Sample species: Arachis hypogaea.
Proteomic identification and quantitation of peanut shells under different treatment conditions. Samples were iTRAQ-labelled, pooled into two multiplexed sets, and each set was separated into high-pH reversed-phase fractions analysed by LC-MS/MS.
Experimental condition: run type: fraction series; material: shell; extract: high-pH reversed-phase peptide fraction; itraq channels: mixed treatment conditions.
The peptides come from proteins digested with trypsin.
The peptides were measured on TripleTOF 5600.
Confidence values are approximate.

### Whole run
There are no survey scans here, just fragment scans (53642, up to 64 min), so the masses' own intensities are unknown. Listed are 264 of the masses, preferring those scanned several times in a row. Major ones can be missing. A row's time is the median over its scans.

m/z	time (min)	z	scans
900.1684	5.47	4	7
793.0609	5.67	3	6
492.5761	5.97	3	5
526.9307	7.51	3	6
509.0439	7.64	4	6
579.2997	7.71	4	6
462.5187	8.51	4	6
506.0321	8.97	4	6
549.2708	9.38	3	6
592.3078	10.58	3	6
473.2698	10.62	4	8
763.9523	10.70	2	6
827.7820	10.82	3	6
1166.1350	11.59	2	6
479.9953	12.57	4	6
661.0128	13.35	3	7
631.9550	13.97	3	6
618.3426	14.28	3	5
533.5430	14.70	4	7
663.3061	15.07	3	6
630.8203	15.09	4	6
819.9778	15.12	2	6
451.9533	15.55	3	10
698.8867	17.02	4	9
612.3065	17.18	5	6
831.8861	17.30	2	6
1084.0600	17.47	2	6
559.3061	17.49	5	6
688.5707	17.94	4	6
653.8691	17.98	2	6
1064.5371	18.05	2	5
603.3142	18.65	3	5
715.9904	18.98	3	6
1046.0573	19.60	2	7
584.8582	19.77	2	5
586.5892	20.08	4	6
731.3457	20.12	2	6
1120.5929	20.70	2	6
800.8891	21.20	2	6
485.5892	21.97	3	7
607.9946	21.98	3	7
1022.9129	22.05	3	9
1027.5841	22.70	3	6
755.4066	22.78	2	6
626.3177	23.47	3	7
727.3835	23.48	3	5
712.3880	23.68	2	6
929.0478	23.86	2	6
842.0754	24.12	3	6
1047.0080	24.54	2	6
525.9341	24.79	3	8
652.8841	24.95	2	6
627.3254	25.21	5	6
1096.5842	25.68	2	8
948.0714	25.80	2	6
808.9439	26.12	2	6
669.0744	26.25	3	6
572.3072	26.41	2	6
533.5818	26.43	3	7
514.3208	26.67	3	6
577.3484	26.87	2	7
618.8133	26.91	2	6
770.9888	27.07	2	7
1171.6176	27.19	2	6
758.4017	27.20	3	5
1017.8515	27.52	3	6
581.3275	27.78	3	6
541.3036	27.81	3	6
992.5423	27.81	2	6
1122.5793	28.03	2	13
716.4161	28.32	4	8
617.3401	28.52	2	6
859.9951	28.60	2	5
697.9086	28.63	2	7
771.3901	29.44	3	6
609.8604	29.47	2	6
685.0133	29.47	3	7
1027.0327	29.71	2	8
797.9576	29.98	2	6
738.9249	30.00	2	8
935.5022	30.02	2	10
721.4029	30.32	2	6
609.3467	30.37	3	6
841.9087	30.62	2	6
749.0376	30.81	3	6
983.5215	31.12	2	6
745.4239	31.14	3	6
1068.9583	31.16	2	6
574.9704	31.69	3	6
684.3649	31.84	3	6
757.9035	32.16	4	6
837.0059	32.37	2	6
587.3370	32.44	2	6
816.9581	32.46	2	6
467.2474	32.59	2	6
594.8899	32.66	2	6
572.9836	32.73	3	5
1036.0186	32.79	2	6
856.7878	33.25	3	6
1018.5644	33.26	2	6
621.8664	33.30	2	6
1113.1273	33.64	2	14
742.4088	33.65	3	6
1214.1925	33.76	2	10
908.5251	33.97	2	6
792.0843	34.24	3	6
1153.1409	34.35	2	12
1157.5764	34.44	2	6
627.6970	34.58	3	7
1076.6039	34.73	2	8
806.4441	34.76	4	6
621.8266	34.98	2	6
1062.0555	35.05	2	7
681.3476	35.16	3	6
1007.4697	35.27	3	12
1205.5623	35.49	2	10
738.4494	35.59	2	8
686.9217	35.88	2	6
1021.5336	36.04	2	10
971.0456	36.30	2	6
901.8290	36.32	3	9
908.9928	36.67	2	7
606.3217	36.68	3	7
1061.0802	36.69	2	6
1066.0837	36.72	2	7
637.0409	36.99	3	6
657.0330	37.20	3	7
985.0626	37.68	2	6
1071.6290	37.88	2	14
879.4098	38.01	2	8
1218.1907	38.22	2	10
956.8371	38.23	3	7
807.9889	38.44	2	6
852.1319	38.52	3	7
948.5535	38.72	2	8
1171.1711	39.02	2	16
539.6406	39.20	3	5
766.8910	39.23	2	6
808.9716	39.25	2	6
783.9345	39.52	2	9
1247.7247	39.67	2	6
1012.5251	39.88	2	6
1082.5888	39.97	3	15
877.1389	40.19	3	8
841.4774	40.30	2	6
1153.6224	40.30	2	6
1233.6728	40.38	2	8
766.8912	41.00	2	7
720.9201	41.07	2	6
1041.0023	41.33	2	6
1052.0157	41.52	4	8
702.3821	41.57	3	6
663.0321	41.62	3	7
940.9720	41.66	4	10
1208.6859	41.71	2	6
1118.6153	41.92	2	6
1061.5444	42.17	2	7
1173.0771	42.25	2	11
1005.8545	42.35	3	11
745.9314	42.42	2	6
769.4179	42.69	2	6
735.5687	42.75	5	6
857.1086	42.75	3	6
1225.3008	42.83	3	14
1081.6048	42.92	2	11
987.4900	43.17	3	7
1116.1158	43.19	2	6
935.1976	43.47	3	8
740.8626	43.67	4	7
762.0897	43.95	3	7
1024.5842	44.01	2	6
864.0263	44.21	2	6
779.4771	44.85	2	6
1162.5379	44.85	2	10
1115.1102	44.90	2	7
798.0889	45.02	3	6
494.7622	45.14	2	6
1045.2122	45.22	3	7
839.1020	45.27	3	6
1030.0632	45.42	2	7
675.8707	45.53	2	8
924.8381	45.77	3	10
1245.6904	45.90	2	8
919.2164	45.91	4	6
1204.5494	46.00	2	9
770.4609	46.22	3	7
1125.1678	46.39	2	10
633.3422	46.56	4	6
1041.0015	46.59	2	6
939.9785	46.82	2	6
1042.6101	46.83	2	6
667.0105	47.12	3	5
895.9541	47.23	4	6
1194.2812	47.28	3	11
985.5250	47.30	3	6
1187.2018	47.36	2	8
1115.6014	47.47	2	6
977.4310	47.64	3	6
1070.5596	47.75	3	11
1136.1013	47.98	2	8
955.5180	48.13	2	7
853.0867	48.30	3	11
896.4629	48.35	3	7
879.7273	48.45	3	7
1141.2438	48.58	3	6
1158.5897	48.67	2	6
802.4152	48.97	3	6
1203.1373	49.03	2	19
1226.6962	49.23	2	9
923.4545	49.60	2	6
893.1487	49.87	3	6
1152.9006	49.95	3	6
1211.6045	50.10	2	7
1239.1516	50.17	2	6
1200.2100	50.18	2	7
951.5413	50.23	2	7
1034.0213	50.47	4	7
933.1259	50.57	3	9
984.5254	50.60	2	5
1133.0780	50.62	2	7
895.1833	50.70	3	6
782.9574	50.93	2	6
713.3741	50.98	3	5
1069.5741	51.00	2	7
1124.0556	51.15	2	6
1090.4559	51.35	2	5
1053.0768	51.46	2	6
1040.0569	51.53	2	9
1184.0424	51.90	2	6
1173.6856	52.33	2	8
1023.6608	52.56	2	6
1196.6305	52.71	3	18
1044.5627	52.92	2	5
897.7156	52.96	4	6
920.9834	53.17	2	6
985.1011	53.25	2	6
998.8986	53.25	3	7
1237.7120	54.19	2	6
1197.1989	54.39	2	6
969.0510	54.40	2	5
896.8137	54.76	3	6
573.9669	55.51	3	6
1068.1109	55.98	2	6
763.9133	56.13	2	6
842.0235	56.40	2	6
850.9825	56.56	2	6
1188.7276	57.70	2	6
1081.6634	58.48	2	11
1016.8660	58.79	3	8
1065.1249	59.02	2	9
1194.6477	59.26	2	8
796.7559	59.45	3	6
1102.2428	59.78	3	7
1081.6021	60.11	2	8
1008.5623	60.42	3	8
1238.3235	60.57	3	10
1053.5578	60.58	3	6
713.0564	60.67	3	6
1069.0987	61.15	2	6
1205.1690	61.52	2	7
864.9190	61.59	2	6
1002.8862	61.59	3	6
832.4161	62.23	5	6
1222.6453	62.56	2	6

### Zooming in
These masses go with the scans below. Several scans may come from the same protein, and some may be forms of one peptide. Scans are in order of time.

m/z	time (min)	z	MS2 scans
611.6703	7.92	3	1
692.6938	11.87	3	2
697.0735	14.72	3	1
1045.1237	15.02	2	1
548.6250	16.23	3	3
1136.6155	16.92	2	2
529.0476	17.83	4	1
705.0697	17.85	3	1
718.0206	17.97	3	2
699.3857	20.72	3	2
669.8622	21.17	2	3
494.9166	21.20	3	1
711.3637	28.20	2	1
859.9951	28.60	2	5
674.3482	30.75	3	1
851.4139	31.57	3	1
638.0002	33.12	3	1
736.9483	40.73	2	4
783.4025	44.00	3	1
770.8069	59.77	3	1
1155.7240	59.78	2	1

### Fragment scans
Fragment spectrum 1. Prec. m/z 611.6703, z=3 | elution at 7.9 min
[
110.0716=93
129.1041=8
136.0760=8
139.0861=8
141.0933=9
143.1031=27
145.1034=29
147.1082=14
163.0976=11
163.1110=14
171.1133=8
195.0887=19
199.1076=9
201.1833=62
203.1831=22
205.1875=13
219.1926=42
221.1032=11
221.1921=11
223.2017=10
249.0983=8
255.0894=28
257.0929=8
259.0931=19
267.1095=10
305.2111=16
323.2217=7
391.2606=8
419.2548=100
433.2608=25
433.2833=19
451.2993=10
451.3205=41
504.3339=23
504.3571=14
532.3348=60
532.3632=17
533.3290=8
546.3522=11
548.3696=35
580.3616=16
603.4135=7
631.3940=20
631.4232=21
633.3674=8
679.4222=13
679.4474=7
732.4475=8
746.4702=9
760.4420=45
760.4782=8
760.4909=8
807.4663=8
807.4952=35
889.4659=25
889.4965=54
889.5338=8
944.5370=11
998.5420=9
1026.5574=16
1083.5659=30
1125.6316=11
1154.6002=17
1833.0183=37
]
Candidate peptides:
- (+304.21)-NIVEEHGAVEK(+304.21) (secure, 99%)
Peak identities: 451.32 [y1], 580.36 [y2], 679.42 [y3], 807.50 [y5], 944.54 [y6], 419.25 [b1], 532.33 [b2], 760.44 [b4], 889.50 [b5], 1026.56 [b6], 1083.57 [b7], 1154.60 [b8], 732.45 [y4-H2O], 391.26 [a1], 603.41 [a3], 1833.02 [precursor], 171.11 [internal AV], 195.09 [internal HG], 249.10 [internal EH-H2O], 259.09 [internal EE], 267.11 [internal EH], 110.07 [imm H], 305.21 [intact tag]

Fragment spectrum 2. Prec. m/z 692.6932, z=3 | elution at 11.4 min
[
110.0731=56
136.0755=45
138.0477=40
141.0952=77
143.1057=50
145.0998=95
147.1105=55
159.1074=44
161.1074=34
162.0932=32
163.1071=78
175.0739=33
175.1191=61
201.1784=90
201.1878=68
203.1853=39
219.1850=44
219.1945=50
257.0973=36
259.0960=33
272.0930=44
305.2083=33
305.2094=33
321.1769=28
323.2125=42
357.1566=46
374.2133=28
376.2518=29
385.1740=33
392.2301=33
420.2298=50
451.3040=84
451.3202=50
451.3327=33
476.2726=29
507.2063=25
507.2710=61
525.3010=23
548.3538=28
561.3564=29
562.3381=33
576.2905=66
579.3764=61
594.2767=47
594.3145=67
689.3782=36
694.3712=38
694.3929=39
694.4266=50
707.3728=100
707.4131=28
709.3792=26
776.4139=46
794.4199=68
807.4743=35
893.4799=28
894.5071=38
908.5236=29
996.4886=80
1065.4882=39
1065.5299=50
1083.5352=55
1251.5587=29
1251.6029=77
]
Candidate peptides:
- (+304.21)-SDSISSDSVSIN(+0.98)QK(+304.21) (secure, 99%)
Peak identities: 451.32 [y1], 579.38 [y2], 694.39 [y3], 807.47 [y4], 894.51 [y5], 507.27 [b2], 594.31 [b3], 794.42 [b5], 996.49 [b7], 576.29 [b3-H2O], 689.38 [b4-H2O], 776.41 [b5-H2O], 1065.49 [b8-H2O], 1251.60 [b10-H2O]

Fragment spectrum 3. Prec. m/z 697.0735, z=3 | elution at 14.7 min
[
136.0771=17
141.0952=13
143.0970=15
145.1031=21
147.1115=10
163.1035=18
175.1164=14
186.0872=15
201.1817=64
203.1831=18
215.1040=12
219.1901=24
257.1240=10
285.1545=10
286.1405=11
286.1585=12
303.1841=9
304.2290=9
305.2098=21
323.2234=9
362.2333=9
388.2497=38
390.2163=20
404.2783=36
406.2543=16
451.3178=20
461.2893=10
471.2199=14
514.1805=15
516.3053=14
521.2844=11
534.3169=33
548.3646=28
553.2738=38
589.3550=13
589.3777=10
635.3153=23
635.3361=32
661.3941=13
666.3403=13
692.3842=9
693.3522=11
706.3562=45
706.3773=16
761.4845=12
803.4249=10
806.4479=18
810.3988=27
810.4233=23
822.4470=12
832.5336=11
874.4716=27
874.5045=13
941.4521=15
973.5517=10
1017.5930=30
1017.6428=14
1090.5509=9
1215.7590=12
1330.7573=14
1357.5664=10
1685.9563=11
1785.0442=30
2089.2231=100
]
Candidate peptides:
- (+304.21)-VGQAVDVVGQAGRPK(+304.21) (secure, 99%)
Peak identities: 451.32 [y1], 548.36 [y2], 761.48 [y4], 832.53 [y5], 1017.59 [y7], 1215.76 [y9], 1330.76 [y10], 1685.96 [y14], 404.28 [b1], 589.36 [b3], 874.50 [b6], 973.55 [b7], 806.45 [y13-NH3(2+)], 2089.22 [precursor], 305.21 [intact tag]

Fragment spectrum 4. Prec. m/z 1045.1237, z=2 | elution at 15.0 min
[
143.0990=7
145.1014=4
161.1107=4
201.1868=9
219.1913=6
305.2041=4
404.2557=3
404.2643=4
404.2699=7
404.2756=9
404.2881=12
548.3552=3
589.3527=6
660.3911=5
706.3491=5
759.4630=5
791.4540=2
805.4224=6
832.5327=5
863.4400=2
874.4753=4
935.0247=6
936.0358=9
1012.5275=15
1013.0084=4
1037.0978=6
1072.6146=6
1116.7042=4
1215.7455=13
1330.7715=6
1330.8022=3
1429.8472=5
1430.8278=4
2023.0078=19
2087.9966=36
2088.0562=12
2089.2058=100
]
The same neutral mass as scan 3, at another charge and at about the same time. The peaks in common include scan 3's b1, b3, y5, y9 and y10.
Candidate peptides:
- (+304.21)-VGQAVDVVGQAGRPK(+304.21) (secure, 99%)
Peak identities: 832.53 [y5], 1215.75 [y9], 1330.77 [y10], 1429.85 [y11], 404.28 [b1], 589.35 [b3], 660.39 [b4], 759.46 [b5], 1072.61 [b8]

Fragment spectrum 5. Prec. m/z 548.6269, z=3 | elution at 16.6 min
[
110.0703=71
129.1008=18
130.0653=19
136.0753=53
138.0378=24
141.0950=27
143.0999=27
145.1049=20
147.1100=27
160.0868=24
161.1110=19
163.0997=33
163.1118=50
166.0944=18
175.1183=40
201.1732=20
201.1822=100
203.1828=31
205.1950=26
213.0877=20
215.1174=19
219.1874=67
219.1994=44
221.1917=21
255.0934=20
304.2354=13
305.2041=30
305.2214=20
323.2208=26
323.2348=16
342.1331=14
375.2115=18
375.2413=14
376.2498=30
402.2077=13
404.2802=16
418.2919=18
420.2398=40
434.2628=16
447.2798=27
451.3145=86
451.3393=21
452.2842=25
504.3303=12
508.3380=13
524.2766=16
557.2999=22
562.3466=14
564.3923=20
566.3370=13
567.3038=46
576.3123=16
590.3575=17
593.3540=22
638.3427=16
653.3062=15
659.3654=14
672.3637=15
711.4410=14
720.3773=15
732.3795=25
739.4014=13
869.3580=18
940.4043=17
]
Candidate peptides:
- (+304.21)-FDATPDEIK(+304.21) (probable, 90%)
Peak identities: 451.31 [y1], 564.39 [y2], 452.28 [b1], 567.30 [b2], 638.34 [b3], 739.40 [b4]

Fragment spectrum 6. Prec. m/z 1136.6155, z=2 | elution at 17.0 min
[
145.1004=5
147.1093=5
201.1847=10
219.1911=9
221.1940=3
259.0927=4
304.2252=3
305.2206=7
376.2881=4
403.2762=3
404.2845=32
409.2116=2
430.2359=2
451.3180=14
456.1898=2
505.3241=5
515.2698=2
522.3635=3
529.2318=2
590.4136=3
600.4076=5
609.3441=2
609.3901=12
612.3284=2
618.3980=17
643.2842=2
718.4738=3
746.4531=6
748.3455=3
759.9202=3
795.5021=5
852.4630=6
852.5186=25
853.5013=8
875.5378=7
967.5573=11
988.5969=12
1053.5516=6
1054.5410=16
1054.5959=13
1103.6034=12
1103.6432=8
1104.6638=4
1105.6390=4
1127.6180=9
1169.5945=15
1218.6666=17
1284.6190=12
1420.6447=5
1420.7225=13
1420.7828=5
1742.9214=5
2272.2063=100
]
Candidate peptides:
- (+304.21)-VTIQEIDNSN(+0.98)GSVSAK(+304.21) isolated at M+1 (favoured, 80%)
- (+304.21)-VTIQEIDN(+0.98)SNGSVSAK(+304.21) isolated at M+1 (outside chance, 5%)
Peak identities (best match): 451.32 [y1], 522.36 [y2], 609.39 [y3], 795.50 [y5], 852.52 [y6], 967.56 [y7], 1054.60 [y8], 404.28 [b1], 505.32 [b2], 875.54 [b5], 988.60 [b6], 1103.64 [b7], 600.41 [b3-H2O], 376.29 [a1], 590.41 [a3], 1127.62 [precursor-NH3(2+)]

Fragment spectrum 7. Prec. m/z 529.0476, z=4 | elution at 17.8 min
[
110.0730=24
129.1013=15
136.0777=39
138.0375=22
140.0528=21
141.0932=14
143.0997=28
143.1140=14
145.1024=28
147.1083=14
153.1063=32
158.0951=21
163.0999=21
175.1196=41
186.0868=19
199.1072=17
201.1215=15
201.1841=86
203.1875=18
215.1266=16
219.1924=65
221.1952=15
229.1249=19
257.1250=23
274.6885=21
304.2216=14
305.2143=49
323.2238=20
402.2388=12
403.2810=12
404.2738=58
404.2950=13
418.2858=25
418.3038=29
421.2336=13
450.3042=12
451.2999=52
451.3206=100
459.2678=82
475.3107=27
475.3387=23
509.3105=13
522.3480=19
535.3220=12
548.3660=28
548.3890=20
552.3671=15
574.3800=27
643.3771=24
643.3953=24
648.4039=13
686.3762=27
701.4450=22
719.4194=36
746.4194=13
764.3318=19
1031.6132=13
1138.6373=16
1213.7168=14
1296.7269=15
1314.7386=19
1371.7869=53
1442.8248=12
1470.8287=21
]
Candidate peptides:
- (+304.21)-VMLRPASPGTGVIAGGAVR (secure, 99%)
Peak identities: 175.12 [y1], 402.24 [y4], 459.27 [y5], 643.40 [y7], 404.27 [b1], 535.32 [b2], 648.40 [b3], 1213.72 [b9], 1314.74 [b10], 1371.79 [b11], 686.38 [b11(2+)], 1470.83 [b12], 158.10 [y1-NH3], 1296.73 [b10-H2O], 186.09 [internal AGG], 257.13 [internal AGGA], 305.21 [intact tag]

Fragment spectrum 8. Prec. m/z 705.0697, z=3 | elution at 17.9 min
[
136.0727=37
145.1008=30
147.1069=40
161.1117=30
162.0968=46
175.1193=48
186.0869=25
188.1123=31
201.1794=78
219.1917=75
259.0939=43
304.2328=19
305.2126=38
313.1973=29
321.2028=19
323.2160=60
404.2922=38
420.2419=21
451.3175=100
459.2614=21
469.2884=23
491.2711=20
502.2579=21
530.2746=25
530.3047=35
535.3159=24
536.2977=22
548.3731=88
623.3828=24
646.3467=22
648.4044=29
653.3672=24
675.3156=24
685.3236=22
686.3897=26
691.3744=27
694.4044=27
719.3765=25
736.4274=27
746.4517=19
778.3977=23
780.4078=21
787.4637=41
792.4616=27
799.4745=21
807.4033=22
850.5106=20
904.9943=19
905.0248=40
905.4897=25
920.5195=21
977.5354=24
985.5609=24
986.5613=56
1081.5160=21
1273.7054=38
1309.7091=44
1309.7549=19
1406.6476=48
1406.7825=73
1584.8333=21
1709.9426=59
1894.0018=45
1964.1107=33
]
The same neutral mass as scan 7, in a different charge state and at about the same time. Recurring here: that scan's b2, b3, b11(2+), y1 and y5.
Candidate peptides:
- (+304.21)-VMLRPASPGTGVIAGGAVR (secure, 99%)
Peak identities: 175.12 [y1], 459.26 [y5], 530.30 [y6], 799.47 [y9], 1309.71 [y15], 1709.94 [y18], 535.32 [b2], 648.40 [b3], 686.39 [b11(2+)], 792.46 [b13(2+)], 920.52 [b17(2+)], 646.35 [y15-H2O(2+)], 305.21 [intact tag]

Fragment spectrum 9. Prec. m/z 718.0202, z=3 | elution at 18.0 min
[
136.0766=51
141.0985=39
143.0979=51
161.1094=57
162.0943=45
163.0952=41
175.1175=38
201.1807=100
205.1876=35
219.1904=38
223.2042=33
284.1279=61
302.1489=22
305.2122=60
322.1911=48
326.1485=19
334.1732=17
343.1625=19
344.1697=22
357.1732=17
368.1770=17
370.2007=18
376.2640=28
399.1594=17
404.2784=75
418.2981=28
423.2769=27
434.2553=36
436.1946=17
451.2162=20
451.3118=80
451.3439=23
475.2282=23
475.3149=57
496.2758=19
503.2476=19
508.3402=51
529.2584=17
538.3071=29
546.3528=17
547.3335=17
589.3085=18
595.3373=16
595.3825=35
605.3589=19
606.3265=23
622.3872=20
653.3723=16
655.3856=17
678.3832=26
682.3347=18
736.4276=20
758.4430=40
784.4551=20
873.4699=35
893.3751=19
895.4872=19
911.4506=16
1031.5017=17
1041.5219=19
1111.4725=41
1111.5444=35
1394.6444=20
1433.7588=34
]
Candidate peptides:
- (+304.21)-VAFGDDSDPADYSGK(+304.21) (secure, 99%)
Peak identities: 451.31 [y1], 508.34 [y2], 595.38 [y3], 758.44 [y4], 873.47 [y5], 404.28 [b1], 475.31 [b2], 622.39 [b3], 1394.64 [b11], 136.08 [imm Y], 305.21 [intact tag]

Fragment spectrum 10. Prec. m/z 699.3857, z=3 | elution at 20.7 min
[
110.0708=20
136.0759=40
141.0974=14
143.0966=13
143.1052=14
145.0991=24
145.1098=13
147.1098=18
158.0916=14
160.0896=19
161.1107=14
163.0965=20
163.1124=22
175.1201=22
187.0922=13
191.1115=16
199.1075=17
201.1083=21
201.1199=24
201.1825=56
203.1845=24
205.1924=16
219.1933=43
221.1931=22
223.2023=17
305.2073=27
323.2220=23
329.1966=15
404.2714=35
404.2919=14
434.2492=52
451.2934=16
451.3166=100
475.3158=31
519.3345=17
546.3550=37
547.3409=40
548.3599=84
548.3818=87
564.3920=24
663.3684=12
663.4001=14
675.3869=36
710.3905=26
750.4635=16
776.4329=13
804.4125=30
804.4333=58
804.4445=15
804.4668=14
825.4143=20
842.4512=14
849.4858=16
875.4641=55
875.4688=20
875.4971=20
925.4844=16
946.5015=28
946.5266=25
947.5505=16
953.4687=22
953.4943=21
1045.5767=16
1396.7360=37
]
Candidate peptides:
- (+304.21)-VAAEEAAVTTSVDPK(+304.21) (secure, 99%)
Peak identities: 451.32 [y1], 548.38 [y2], 663.40 [y3], 849.49 [y5], 475.32 [b2], 546.36 [b3], 675.39 [b4], 804.44 [b5], 875.47 [b6], 946.53 [b7], 1045.58 [b8]

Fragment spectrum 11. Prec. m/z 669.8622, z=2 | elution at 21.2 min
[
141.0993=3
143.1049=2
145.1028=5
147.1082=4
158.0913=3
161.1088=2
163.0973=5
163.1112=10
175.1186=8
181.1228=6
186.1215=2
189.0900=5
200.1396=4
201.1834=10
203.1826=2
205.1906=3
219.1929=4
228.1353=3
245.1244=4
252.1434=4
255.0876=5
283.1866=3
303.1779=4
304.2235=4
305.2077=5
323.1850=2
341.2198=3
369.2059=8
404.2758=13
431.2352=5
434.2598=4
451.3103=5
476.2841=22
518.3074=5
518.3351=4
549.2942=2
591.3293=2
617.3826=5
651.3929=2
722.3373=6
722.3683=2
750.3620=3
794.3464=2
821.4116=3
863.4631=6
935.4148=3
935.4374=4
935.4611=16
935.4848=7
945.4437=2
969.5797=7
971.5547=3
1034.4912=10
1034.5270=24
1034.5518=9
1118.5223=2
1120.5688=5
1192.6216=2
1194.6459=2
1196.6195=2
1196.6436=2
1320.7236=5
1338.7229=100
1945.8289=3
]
Candidate peptides:
- (+304.21)-VNVMDTLSR (secure, 99%)
Peak identities: 175.12 [y1], 476.28 [y4], 722.34 [y6], 821.41 [y7], 935.46 [y8], 404.28 [b1], 617.38 [b3], 863.46 [b5], 158.09 [y1-NH3], 245.12 [y2-NH3], 1338.72 [precursor]

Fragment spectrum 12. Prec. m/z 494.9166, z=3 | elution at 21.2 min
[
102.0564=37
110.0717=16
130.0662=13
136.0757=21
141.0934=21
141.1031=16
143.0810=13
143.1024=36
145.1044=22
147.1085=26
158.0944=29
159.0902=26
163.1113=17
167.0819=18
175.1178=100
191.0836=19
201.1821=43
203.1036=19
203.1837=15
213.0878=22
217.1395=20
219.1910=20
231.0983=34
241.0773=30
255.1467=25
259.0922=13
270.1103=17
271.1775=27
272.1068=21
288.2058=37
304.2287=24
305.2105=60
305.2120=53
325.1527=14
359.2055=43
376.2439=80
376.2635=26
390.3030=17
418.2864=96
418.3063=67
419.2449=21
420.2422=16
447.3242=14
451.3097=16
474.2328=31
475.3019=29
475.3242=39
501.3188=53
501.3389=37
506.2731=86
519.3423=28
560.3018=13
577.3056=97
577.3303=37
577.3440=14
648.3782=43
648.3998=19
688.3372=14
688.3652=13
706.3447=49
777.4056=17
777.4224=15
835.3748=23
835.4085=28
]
Candidate peptides:
- (+304.21)-AVFNSWDSPR (secure, 98%)
Peak identities: 175.12 [y1], 359.21 [y3], 474.23 [y4], 376.24 [b1], 475.32 [b2], 158.09 [y1-NH3], 255.15 [y2-NH3], 447.32 [a2], 159.09 [imm W], 305.21 [intact tag]

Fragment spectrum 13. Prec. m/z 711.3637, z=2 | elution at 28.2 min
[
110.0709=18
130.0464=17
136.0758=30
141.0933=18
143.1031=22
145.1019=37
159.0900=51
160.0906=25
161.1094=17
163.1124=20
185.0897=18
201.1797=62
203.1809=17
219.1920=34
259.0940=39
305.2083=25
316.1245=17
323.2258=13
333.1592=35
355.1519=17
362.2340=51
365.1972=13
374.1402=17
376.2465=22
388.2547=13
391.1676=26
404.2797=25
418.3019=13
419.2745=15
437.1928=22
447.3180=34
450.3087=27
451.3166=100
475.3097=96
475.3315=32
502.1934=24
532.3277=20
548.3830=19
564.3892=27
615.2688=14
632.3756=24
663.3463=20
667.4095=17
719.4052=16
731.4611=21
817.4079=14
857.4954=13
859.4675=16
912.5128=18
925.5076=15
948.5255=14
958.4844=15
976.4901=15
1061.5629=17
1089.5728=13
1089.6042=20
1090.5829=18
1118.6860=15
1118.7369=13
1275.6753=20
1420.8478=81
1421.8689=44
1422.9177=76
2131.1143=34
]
Candidate peptides:
- (+304.21)-GIPM(+15.99)EQLWQ (secure, 99%)
Peak identities: 333.16 [y2], 362.23 [b1], 475.31 [b2], 719.41 [b4], 976.49 [b6], 1089.60 [b7], 1275.68 [b8], 316.12 [y2-NH3], 912.51 [b6-CH4SO], 958.48 [b6-H2O], 447.32 [a2], 374.14 [internal PM(+15.99)E], 502.19 [internal PM(+15.99)EQ], 159.09 [imm W]

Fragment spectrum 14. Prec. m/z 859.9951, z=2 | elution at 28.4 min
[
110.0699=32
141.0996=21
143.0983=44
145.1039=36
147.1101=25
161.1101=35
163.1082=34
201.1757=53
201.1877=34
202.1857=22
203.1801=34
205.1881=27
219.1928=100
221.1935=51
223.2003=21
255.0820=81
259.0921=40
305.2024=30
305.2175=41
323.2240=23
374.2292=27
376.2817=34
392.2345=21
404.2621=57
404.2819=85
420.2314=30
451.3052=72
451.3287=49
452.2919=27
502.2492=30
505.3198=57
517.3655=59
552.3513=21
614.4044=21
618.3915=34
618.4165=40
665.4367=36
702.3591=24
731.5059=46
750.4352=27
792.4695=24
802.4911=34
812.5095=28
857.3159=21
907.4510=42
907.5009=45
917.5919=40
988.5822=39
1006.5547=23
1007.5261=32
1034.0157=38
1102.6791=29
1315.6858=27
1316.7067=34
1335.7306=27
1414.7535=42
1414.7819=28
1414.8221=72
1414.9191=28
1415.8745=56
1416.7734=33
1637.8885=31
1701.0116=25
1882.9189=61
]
Candidate peptides:
- (+304.21)-VLSGMDVVYK(+304.21) (probable, 90%)
Peak identities: 812.51 [y4], 404.28 [b1], 517.37 [b2], 792.47 [b5], 907.50 [b6], 1006.55 [b7], 376.28 [a1]

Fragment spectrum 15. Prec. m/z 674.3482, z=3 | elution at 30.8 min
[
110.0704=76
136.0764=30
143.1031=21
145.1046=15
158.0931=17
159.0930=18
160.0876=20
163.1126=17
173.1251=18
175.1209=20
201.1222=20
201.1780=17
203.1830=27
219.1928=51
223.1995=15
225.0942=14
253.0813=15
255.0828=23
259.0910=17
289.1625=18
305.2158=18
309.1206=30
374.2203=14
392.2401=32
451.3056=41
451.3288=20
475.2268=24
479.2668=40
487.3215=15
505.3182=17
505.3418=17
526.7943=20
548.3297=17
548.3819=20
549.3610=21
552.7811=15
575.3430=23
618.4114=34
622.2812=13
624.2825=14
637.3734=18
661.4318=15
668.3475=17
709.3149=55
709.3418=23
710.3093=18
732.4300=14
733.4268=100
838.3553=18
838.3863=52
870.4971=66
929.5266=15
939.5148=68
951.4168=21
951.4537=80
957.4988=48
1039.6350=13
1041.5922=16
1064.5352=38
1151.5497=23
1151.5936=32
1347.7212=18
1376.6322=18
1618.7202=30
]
Candidate peptides:
- (+304.21)-SLIDHSIIESFGEGGR (secure, 99%)
Peak identities: 175.12 [y1], 289.16 [y3], 475.23 [y5], 709.31 [y7], 838.36 [y8], 951.45 [y9], 1064.54 [y10], 1151.55 [y11], 392.24 [b1], 618.41 [b3], 733.43 [b4], 870.50 [b5], 479.27 [b6(2+)], 158.09 [y1-NH3], 487.32 [b2-H2O], 939.51 [b6-H2O], 668.35 [precursor-H2O(3+)], 201.12 [internal SI], 110.07 [imm H]

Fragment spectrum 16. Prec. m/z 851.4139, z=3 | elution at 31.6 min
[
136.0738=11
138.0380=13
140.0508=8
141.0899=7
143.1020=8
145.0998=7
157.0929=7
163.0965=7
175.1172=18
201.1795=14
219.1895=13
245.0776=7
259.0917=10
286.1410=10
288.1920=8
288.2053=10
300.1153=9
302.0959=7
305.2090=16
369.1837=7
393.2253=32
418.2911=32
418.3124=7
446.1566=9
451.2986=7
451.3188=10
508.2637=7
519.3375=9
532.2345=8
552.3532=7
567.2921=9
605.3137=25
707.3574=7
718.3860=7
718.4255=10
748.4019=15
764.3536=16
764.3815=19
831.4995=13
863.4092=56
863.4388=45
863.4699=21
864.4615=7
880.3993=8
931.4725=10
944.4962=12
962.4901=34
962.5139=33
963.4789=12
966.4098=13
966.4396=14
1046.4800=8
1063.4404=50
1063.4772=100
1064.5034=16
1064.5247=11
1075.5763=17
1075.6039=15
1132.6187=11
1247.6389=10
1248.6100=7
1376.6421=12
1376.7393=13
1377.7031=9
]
Candidate peptides:
- (+304.21)-LTNDDVLGDEIPSDQQDAFR (secure, 99%)
Peak identities: 175.12 [y1], 393.23 [y3], 764.38 [y6], 966.44 [y8], 1063.48 [y9], 532.23 [y9(2+)], 418.29 [b1], 519.34 [b2], 748.40 [b4], 863.44 [b5], 962.51 [b6], 1075.60 [b7], 1132.62 [b8], 1247.64 [b9], 944.50 [b6-H2O], 286.14 [internal LGD], 302.10 [internal GDE], 305.21 [intact tag]

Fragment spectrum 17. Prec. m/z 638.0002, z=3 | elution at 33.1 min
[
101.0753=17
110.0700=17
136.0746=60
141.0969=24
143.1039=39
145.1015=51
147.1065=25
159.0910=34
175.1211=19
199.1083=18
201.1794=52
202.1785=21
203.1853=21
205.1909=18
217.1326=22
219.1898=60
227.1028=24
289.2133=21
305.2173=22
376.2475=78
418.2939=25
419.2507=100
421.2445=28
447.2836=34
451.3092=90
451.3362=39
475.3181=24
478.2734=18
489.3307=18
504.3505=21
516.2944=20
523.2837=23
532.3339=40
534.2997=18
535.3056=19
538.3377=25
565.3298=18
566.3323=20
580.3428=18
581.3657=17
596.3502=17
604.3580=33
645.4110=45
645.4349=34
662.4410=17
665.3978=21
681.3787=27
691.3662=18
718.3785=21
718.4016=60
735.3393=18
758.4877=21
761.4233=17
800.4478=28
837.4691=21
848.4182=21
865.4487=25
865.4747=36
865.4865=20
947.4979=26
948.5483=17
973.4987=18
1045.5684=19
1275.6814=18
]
Candidate peptides:
- (+304.21)-LGISYPELTEMQAR (favoured, 65%)
Peak identities: 175.12 [y1], 735.34 [y6], 848.42 [y7], 418.29 [b1], 475.32 [b2], 136.07 [imm Y]

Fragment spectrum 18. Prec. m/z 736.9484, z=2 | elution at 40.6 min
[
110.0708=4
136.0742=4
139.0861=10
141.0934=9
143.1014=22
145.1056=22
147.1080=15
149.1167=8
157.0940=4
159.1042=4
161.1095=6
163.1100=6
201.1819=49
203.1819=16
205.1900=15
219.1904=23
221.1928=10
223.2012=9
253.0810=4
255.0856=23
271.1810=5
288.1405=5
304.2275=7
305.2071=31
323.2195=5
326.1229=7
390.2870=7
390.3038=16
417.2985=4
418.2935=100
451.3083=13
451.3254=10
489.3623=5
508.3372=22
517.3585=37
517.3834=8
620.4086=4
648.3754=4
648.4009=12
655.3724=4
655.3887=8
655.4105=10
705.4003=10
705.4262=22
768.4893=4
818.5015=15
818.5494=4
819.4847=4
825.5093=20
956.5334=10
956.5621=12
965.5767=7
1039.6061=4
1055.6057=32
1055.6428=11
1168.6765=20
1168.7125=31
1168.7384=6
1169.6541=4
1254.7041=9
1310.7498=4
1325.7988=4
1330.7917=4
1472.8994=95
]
Candidate peptides:
- (+304.21)-IVMGLFGK(+304.21) (secure, 99%)
Peak identities: 451.33 [y1], 508.34 [y2], 655.41 [y3], 768.49 [y4], 825.51 [y5], 956.56 [y6], 1055.61 [y7], 418.29 [b1], 517.36 [b2], 648.40 [b3], 705.43 [b4], 818.50 [b5], 965.58 [b6], 390.30 [a1], 489.36 [a2], 620.41 [a3], 1472.90 [precursor]

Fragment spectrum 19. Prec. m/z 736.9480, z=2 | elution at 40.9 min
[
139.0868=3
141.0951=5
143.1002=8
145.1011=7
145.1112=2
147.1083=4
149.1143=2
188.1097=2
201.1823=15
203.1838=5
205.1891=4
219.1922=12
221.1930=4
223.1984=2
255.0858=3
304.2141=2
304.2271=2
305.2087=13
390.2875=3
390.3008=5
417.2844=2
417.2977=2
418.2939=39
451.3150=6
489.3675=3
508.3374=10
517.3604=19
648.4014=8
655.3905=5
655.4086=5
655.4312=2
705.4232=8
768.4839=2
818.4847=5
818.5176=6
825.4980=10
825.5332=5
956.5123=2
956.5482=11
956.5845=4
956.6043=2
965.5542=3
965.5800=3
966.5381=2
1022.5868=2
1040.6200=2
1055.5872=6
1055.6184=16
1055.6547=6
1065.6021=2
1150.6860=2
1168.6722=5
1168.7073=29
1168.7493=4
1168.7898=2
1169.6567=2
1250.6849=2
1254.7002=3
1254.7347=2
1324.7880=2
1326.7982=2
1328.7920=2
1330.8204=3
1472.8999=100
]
Same precursor as scan 18 and at about the same time. The peaks in common include that scan's b6, y1, y2, y3, y4, y5, y6 and y7.
Candidate peptides:
- (+304.21)-IVMGLFGK(+304.21) (secure, 99%)
Peak identities: 451.32 [y1], 508.34 [y2], 655.41 [y3], 768.48 [y4], 825.50 [y5], 956.55 [y6], 1055.62 [y7], 418.29 [b1], 517.36 [b2], 648.40 [b3], 705.42 [b4], 818.52 [b5], 965.58 [b6], 1022.59 [b7], 390.30 [a1], 489.37 [a2], 1472.90 [precursor], 305.21 [intact tag]

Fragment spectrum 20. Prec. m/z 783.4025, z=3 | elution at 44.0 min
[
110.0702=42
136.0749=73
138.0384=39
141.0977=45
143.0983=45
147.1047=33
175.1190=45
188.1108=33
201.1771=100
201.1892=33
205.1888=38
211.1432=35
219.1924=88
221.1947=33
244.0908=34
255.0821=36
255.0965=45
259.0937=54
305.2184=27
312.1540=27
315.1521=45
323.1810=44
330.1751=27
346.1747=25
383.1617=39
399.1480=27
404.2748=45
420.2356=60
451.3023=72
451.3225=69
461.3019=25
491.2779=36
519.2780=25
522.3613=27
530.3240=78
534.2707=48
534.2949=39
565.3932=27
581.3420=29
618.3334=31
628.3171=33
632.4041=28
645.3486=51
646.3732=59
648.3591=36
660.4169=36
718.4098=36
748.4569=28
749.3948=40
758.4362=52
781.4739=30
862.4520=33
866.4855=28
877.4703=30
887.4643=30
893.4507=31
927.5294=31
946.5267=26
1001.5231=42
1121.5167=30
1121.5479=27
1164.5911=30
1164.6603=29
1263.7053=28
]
Candidate peptides:
- (+304.21)-DNITEEDLLNEIN(+0.98)EIIR (secure, 98%)
Peak identities: 175.12 [y1], 530.32 [y4], 645.35 [y5], 323.18 [y5(2+)], 758.44 [y6], 887.46 [y7], 1001.52 [y8], 420.24 [b1], 534.27 [b2], 877.47 [b5], 1121.52 [b7], 628.32 [y5-NH3]

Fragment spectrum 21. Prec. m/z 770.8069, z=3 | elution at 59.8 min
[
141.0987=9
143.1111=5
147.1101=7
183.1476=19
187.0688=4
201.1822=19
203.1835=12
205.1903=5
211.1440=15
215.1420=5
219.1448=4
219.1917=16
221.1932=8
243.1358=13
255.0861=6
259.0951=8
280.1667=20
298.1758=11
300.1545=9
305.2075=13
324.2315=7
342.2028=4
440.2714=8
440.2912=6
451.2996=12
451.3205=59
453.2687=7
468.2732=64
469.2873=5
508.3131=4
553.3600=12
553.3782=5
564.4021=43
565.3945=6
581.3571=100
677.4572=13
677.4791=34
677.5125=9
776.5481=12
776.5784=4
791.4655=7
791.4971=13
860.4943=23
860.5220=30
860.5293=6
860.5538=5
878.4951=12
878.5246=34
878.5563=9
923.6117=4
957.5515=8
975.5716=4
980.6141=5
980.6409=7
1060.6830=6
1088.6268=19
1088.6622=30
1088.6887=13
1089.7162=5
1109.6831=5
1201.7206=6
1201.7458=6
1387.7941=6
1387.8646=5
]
Candidate peptides:
- (+304.21)-YLPLSPILEGFVILK(+304.21) (secure, 99%)
Peak identities: 451.32 [y1], 564.40 [y2], 677.48 [y3], 776.55 [y4], 923.61 [y5], 980.64 [y6], 1109.68 [y7], 468.27 [b1], 581.36 [b2], 791.50 [b4], 878.52 [b5], 975.57 [b6], 1088.66 [b7], 1201.75 [b8], 1387.79 [b10], 860.52 [b5-H2O], 553.36 [a2], 183.15 [internal LP-CO], 187.07 [internal EG], 211.14 [internal LP], 280.17 [internal PLS-H2O], 298.18 [internal PLS], 300.15 [internal LEG], 453.27 [internal PILE], 508.31 [internal PLSPI]

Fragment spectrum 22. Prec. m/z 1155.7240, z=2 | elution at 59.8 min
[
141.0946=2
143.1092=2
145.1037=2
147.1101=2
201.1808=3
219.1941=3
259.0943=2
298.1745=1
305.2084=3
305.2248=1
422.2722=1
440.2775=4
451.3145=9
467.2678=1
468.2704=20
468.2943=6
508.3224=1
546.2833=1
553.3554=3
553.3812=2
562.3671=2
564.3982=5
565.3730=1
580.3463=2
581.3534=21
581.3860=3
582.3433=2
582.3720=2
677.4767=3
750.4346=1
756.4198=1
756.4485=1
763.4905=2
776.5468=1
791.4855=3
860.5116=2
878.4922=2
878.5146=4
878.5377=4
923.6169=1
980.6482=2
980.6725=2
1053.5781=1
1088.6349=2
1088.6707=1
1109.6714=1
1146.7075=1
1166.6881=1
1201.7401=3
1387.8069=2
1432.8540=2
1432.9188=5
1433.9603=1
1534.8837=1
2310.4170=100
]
Same neutral mass as scan 21, at another charge and at about the same time. Recurring here: that scan's b10, y1, y2, y3, y4, y5, y6 and y7.
Candidate peptides:
- (+304.21)-YLPLSPILEGFVILK(+304.21) (secure, 99%)
Peak identities: 451.31 [y1], 564.40 [y2], 677.48 [y3], 776.55 [y4], 923.62 [y5], 980.65 [y6], 1109.67 [y7], 1432.92 [y10], 468.27 [b1], 581.35 [b2], 791.49 [b4], 878.54 [b5], 1088.67 [b7], 1201.74 [b8], 1387.81 [b10], 1534.88 [b11], 860.51 [b5-H2O], 440.28 [a1], 553.36 [a2], 1146.71 [precursor-H2O(2+)], 2310.42 [precursor], 298.17 [internal PLS], 305.21 [intact tag]

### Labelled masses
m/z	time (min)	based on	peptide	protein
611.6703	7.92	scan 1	(+304.21)-NIVEEHGAVEK(+304.21)	Small ribosomal subunit protein cS22 (A0A445BZI1)
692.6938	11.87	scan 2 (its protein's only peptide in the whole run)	(+304.21)-SDSISSDSVSIN(+0.98)QK(+304.21)	SAP domain-containing protein (A0A445B8P8) (rests on one peptide)
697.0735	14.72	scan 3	(+304.21)-VGQAVDVVGQAGRPK(+304.21)	26S proteasome non-ATPase regulatory subunit 2 homolog (A0A445E060)
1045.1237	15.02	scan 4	(+304.21)-VGQAVDVVGQAGRPK(+304.21)	26S proteasome non-ATPase regulatory subunit 2 homolog (A0A445E060)
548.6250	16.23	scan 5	(+304.21)-FDATPDEIK(+304.21)	Small ribosomal subunit protein cS22 (A0A445BZI1)
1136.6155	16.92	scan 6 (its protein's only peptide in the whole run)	(+304.21)-VTIQEIDNSN(+0.98)GSVSAK(+304.21) isolated at M+1 (uncertain)	a variant or close relative of Bet v I/Major latex protein domain-containing protein (A0A444XZI8) (rests on one peptide)
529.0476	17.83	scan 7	(+304.21)-VMLRPASPGTGVIAGGAVR	Small ribosomal subunit protein uS5c (A0A444WYM2)
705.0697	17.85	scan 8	(+304.21)-VMLRPASPGTGVIAGGAVR	Small ribosomal subunit protein uS5c (A0A444WYM2)
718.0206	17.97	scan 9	(+304.21)-VAFGDDSDPADYSGK(+304.21)	mRNA guanylyltransferase (A0A445AK04)
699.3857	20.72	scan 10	(+304.21)-VAAEEAAVTTSVDPK(+304.21)	Small ribosomal subunit protein cS22 (A0A445BZI1)
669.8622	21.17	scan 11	(+304.21)-VNVMDTLSR	26S proteasome non-ATPase regulatory subunit 2 homolog (A0A445E060)
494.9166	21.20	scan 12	(+304.21)-AVFNSWDSPR	pyruvate, phosphate dikinase (A0A445AX59)
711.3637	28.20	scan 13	(+304.21)-GIPM(+15.99)EQLWQ	Small ribosomal subunit protein uS5c (A0A444WYM2)
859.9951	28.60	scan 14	(+304.21)-VLSGMDVVYK(+304.21)	Peptidyl-prolyl cis-trans isomerase (A0A445EW07)
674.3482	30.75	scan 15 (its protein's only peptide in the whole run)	(+304.21)-SLIDHSIIESFGEGGR	Uncharacterized protein (A0A445C8N2) (rests on one peptide)
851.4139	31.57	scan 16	(+304.21)-LTNDDVLGDEIPSDQQDAFR	mRNA guanylyltransferase (A0A445AK04)
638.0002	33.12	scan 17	(+304.21)-LGISYPELTEMQAR (uncertain)	pyruvate, phosphate dikinase (A0A445AX59), if the peptide is right
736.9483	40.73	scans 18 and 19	(+304.21)-IVMGLFGK(+304.21)	Peptidyl-prolyl cis-trans isomerase (A0A445EW07)
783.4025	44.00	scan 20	(+304.21)-DNITEEDLLNEIN(+0.98)EIIR	mRNA guanylyltransferase (A0A445AK04)
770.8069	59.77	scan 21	(+304.21)-YLPLSPILEGFVILK(+304.21)	26S proteasome non-ATPase regulatory subunit 2 homolog (A0A445E060)
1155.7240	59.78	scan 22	(+304.21)-YLPLSPILEGFVILK(+304.21)	26S proteasome non-ATPase regulatory subunit 2 homolog (A0A445E060)

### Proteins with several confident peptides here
- Scans 1, 5 and 10: 3 peptides of Small ribosomal subunit protein cS22 (Ahy_A08g040312, A0A445BZI1). These scans cover residues 54-68, 91-101 and 320-328 of its 1872 residues.
- Scans 3, 4, 11, 21 and 22: 3 peptides of 26S proteasome non-ATPase regulatory subunit 2 homolog (Ahy_A03g015199, A0A445E060). These scans cover residues 684-692, 826-840 and 867-881 of its 889 residues.
- Scans 7, 8 and 13: 2 peptides of Small ribosomal subunit protein uS5c (Ahy_B10g101078, A0A444WYM2). These scans cover residues 233-251 and 297-305 of its 305 residues.
- Scans 9, 16 and 20: 3 peptides of mRNA guanylyltransferase (Ahy_B02g061019, A0A445AK04). These scans cover residues 338-357, 613-627 and 667-683 of its 708 residues.
- Scans 14, 18 and 19: 2 peptides of Peptidyl-prolyl cis-trans isomerase (Ahy_A01g004413, A0A445EW07). These scans cover residues 48-55 and 167-176 of its 201 residues.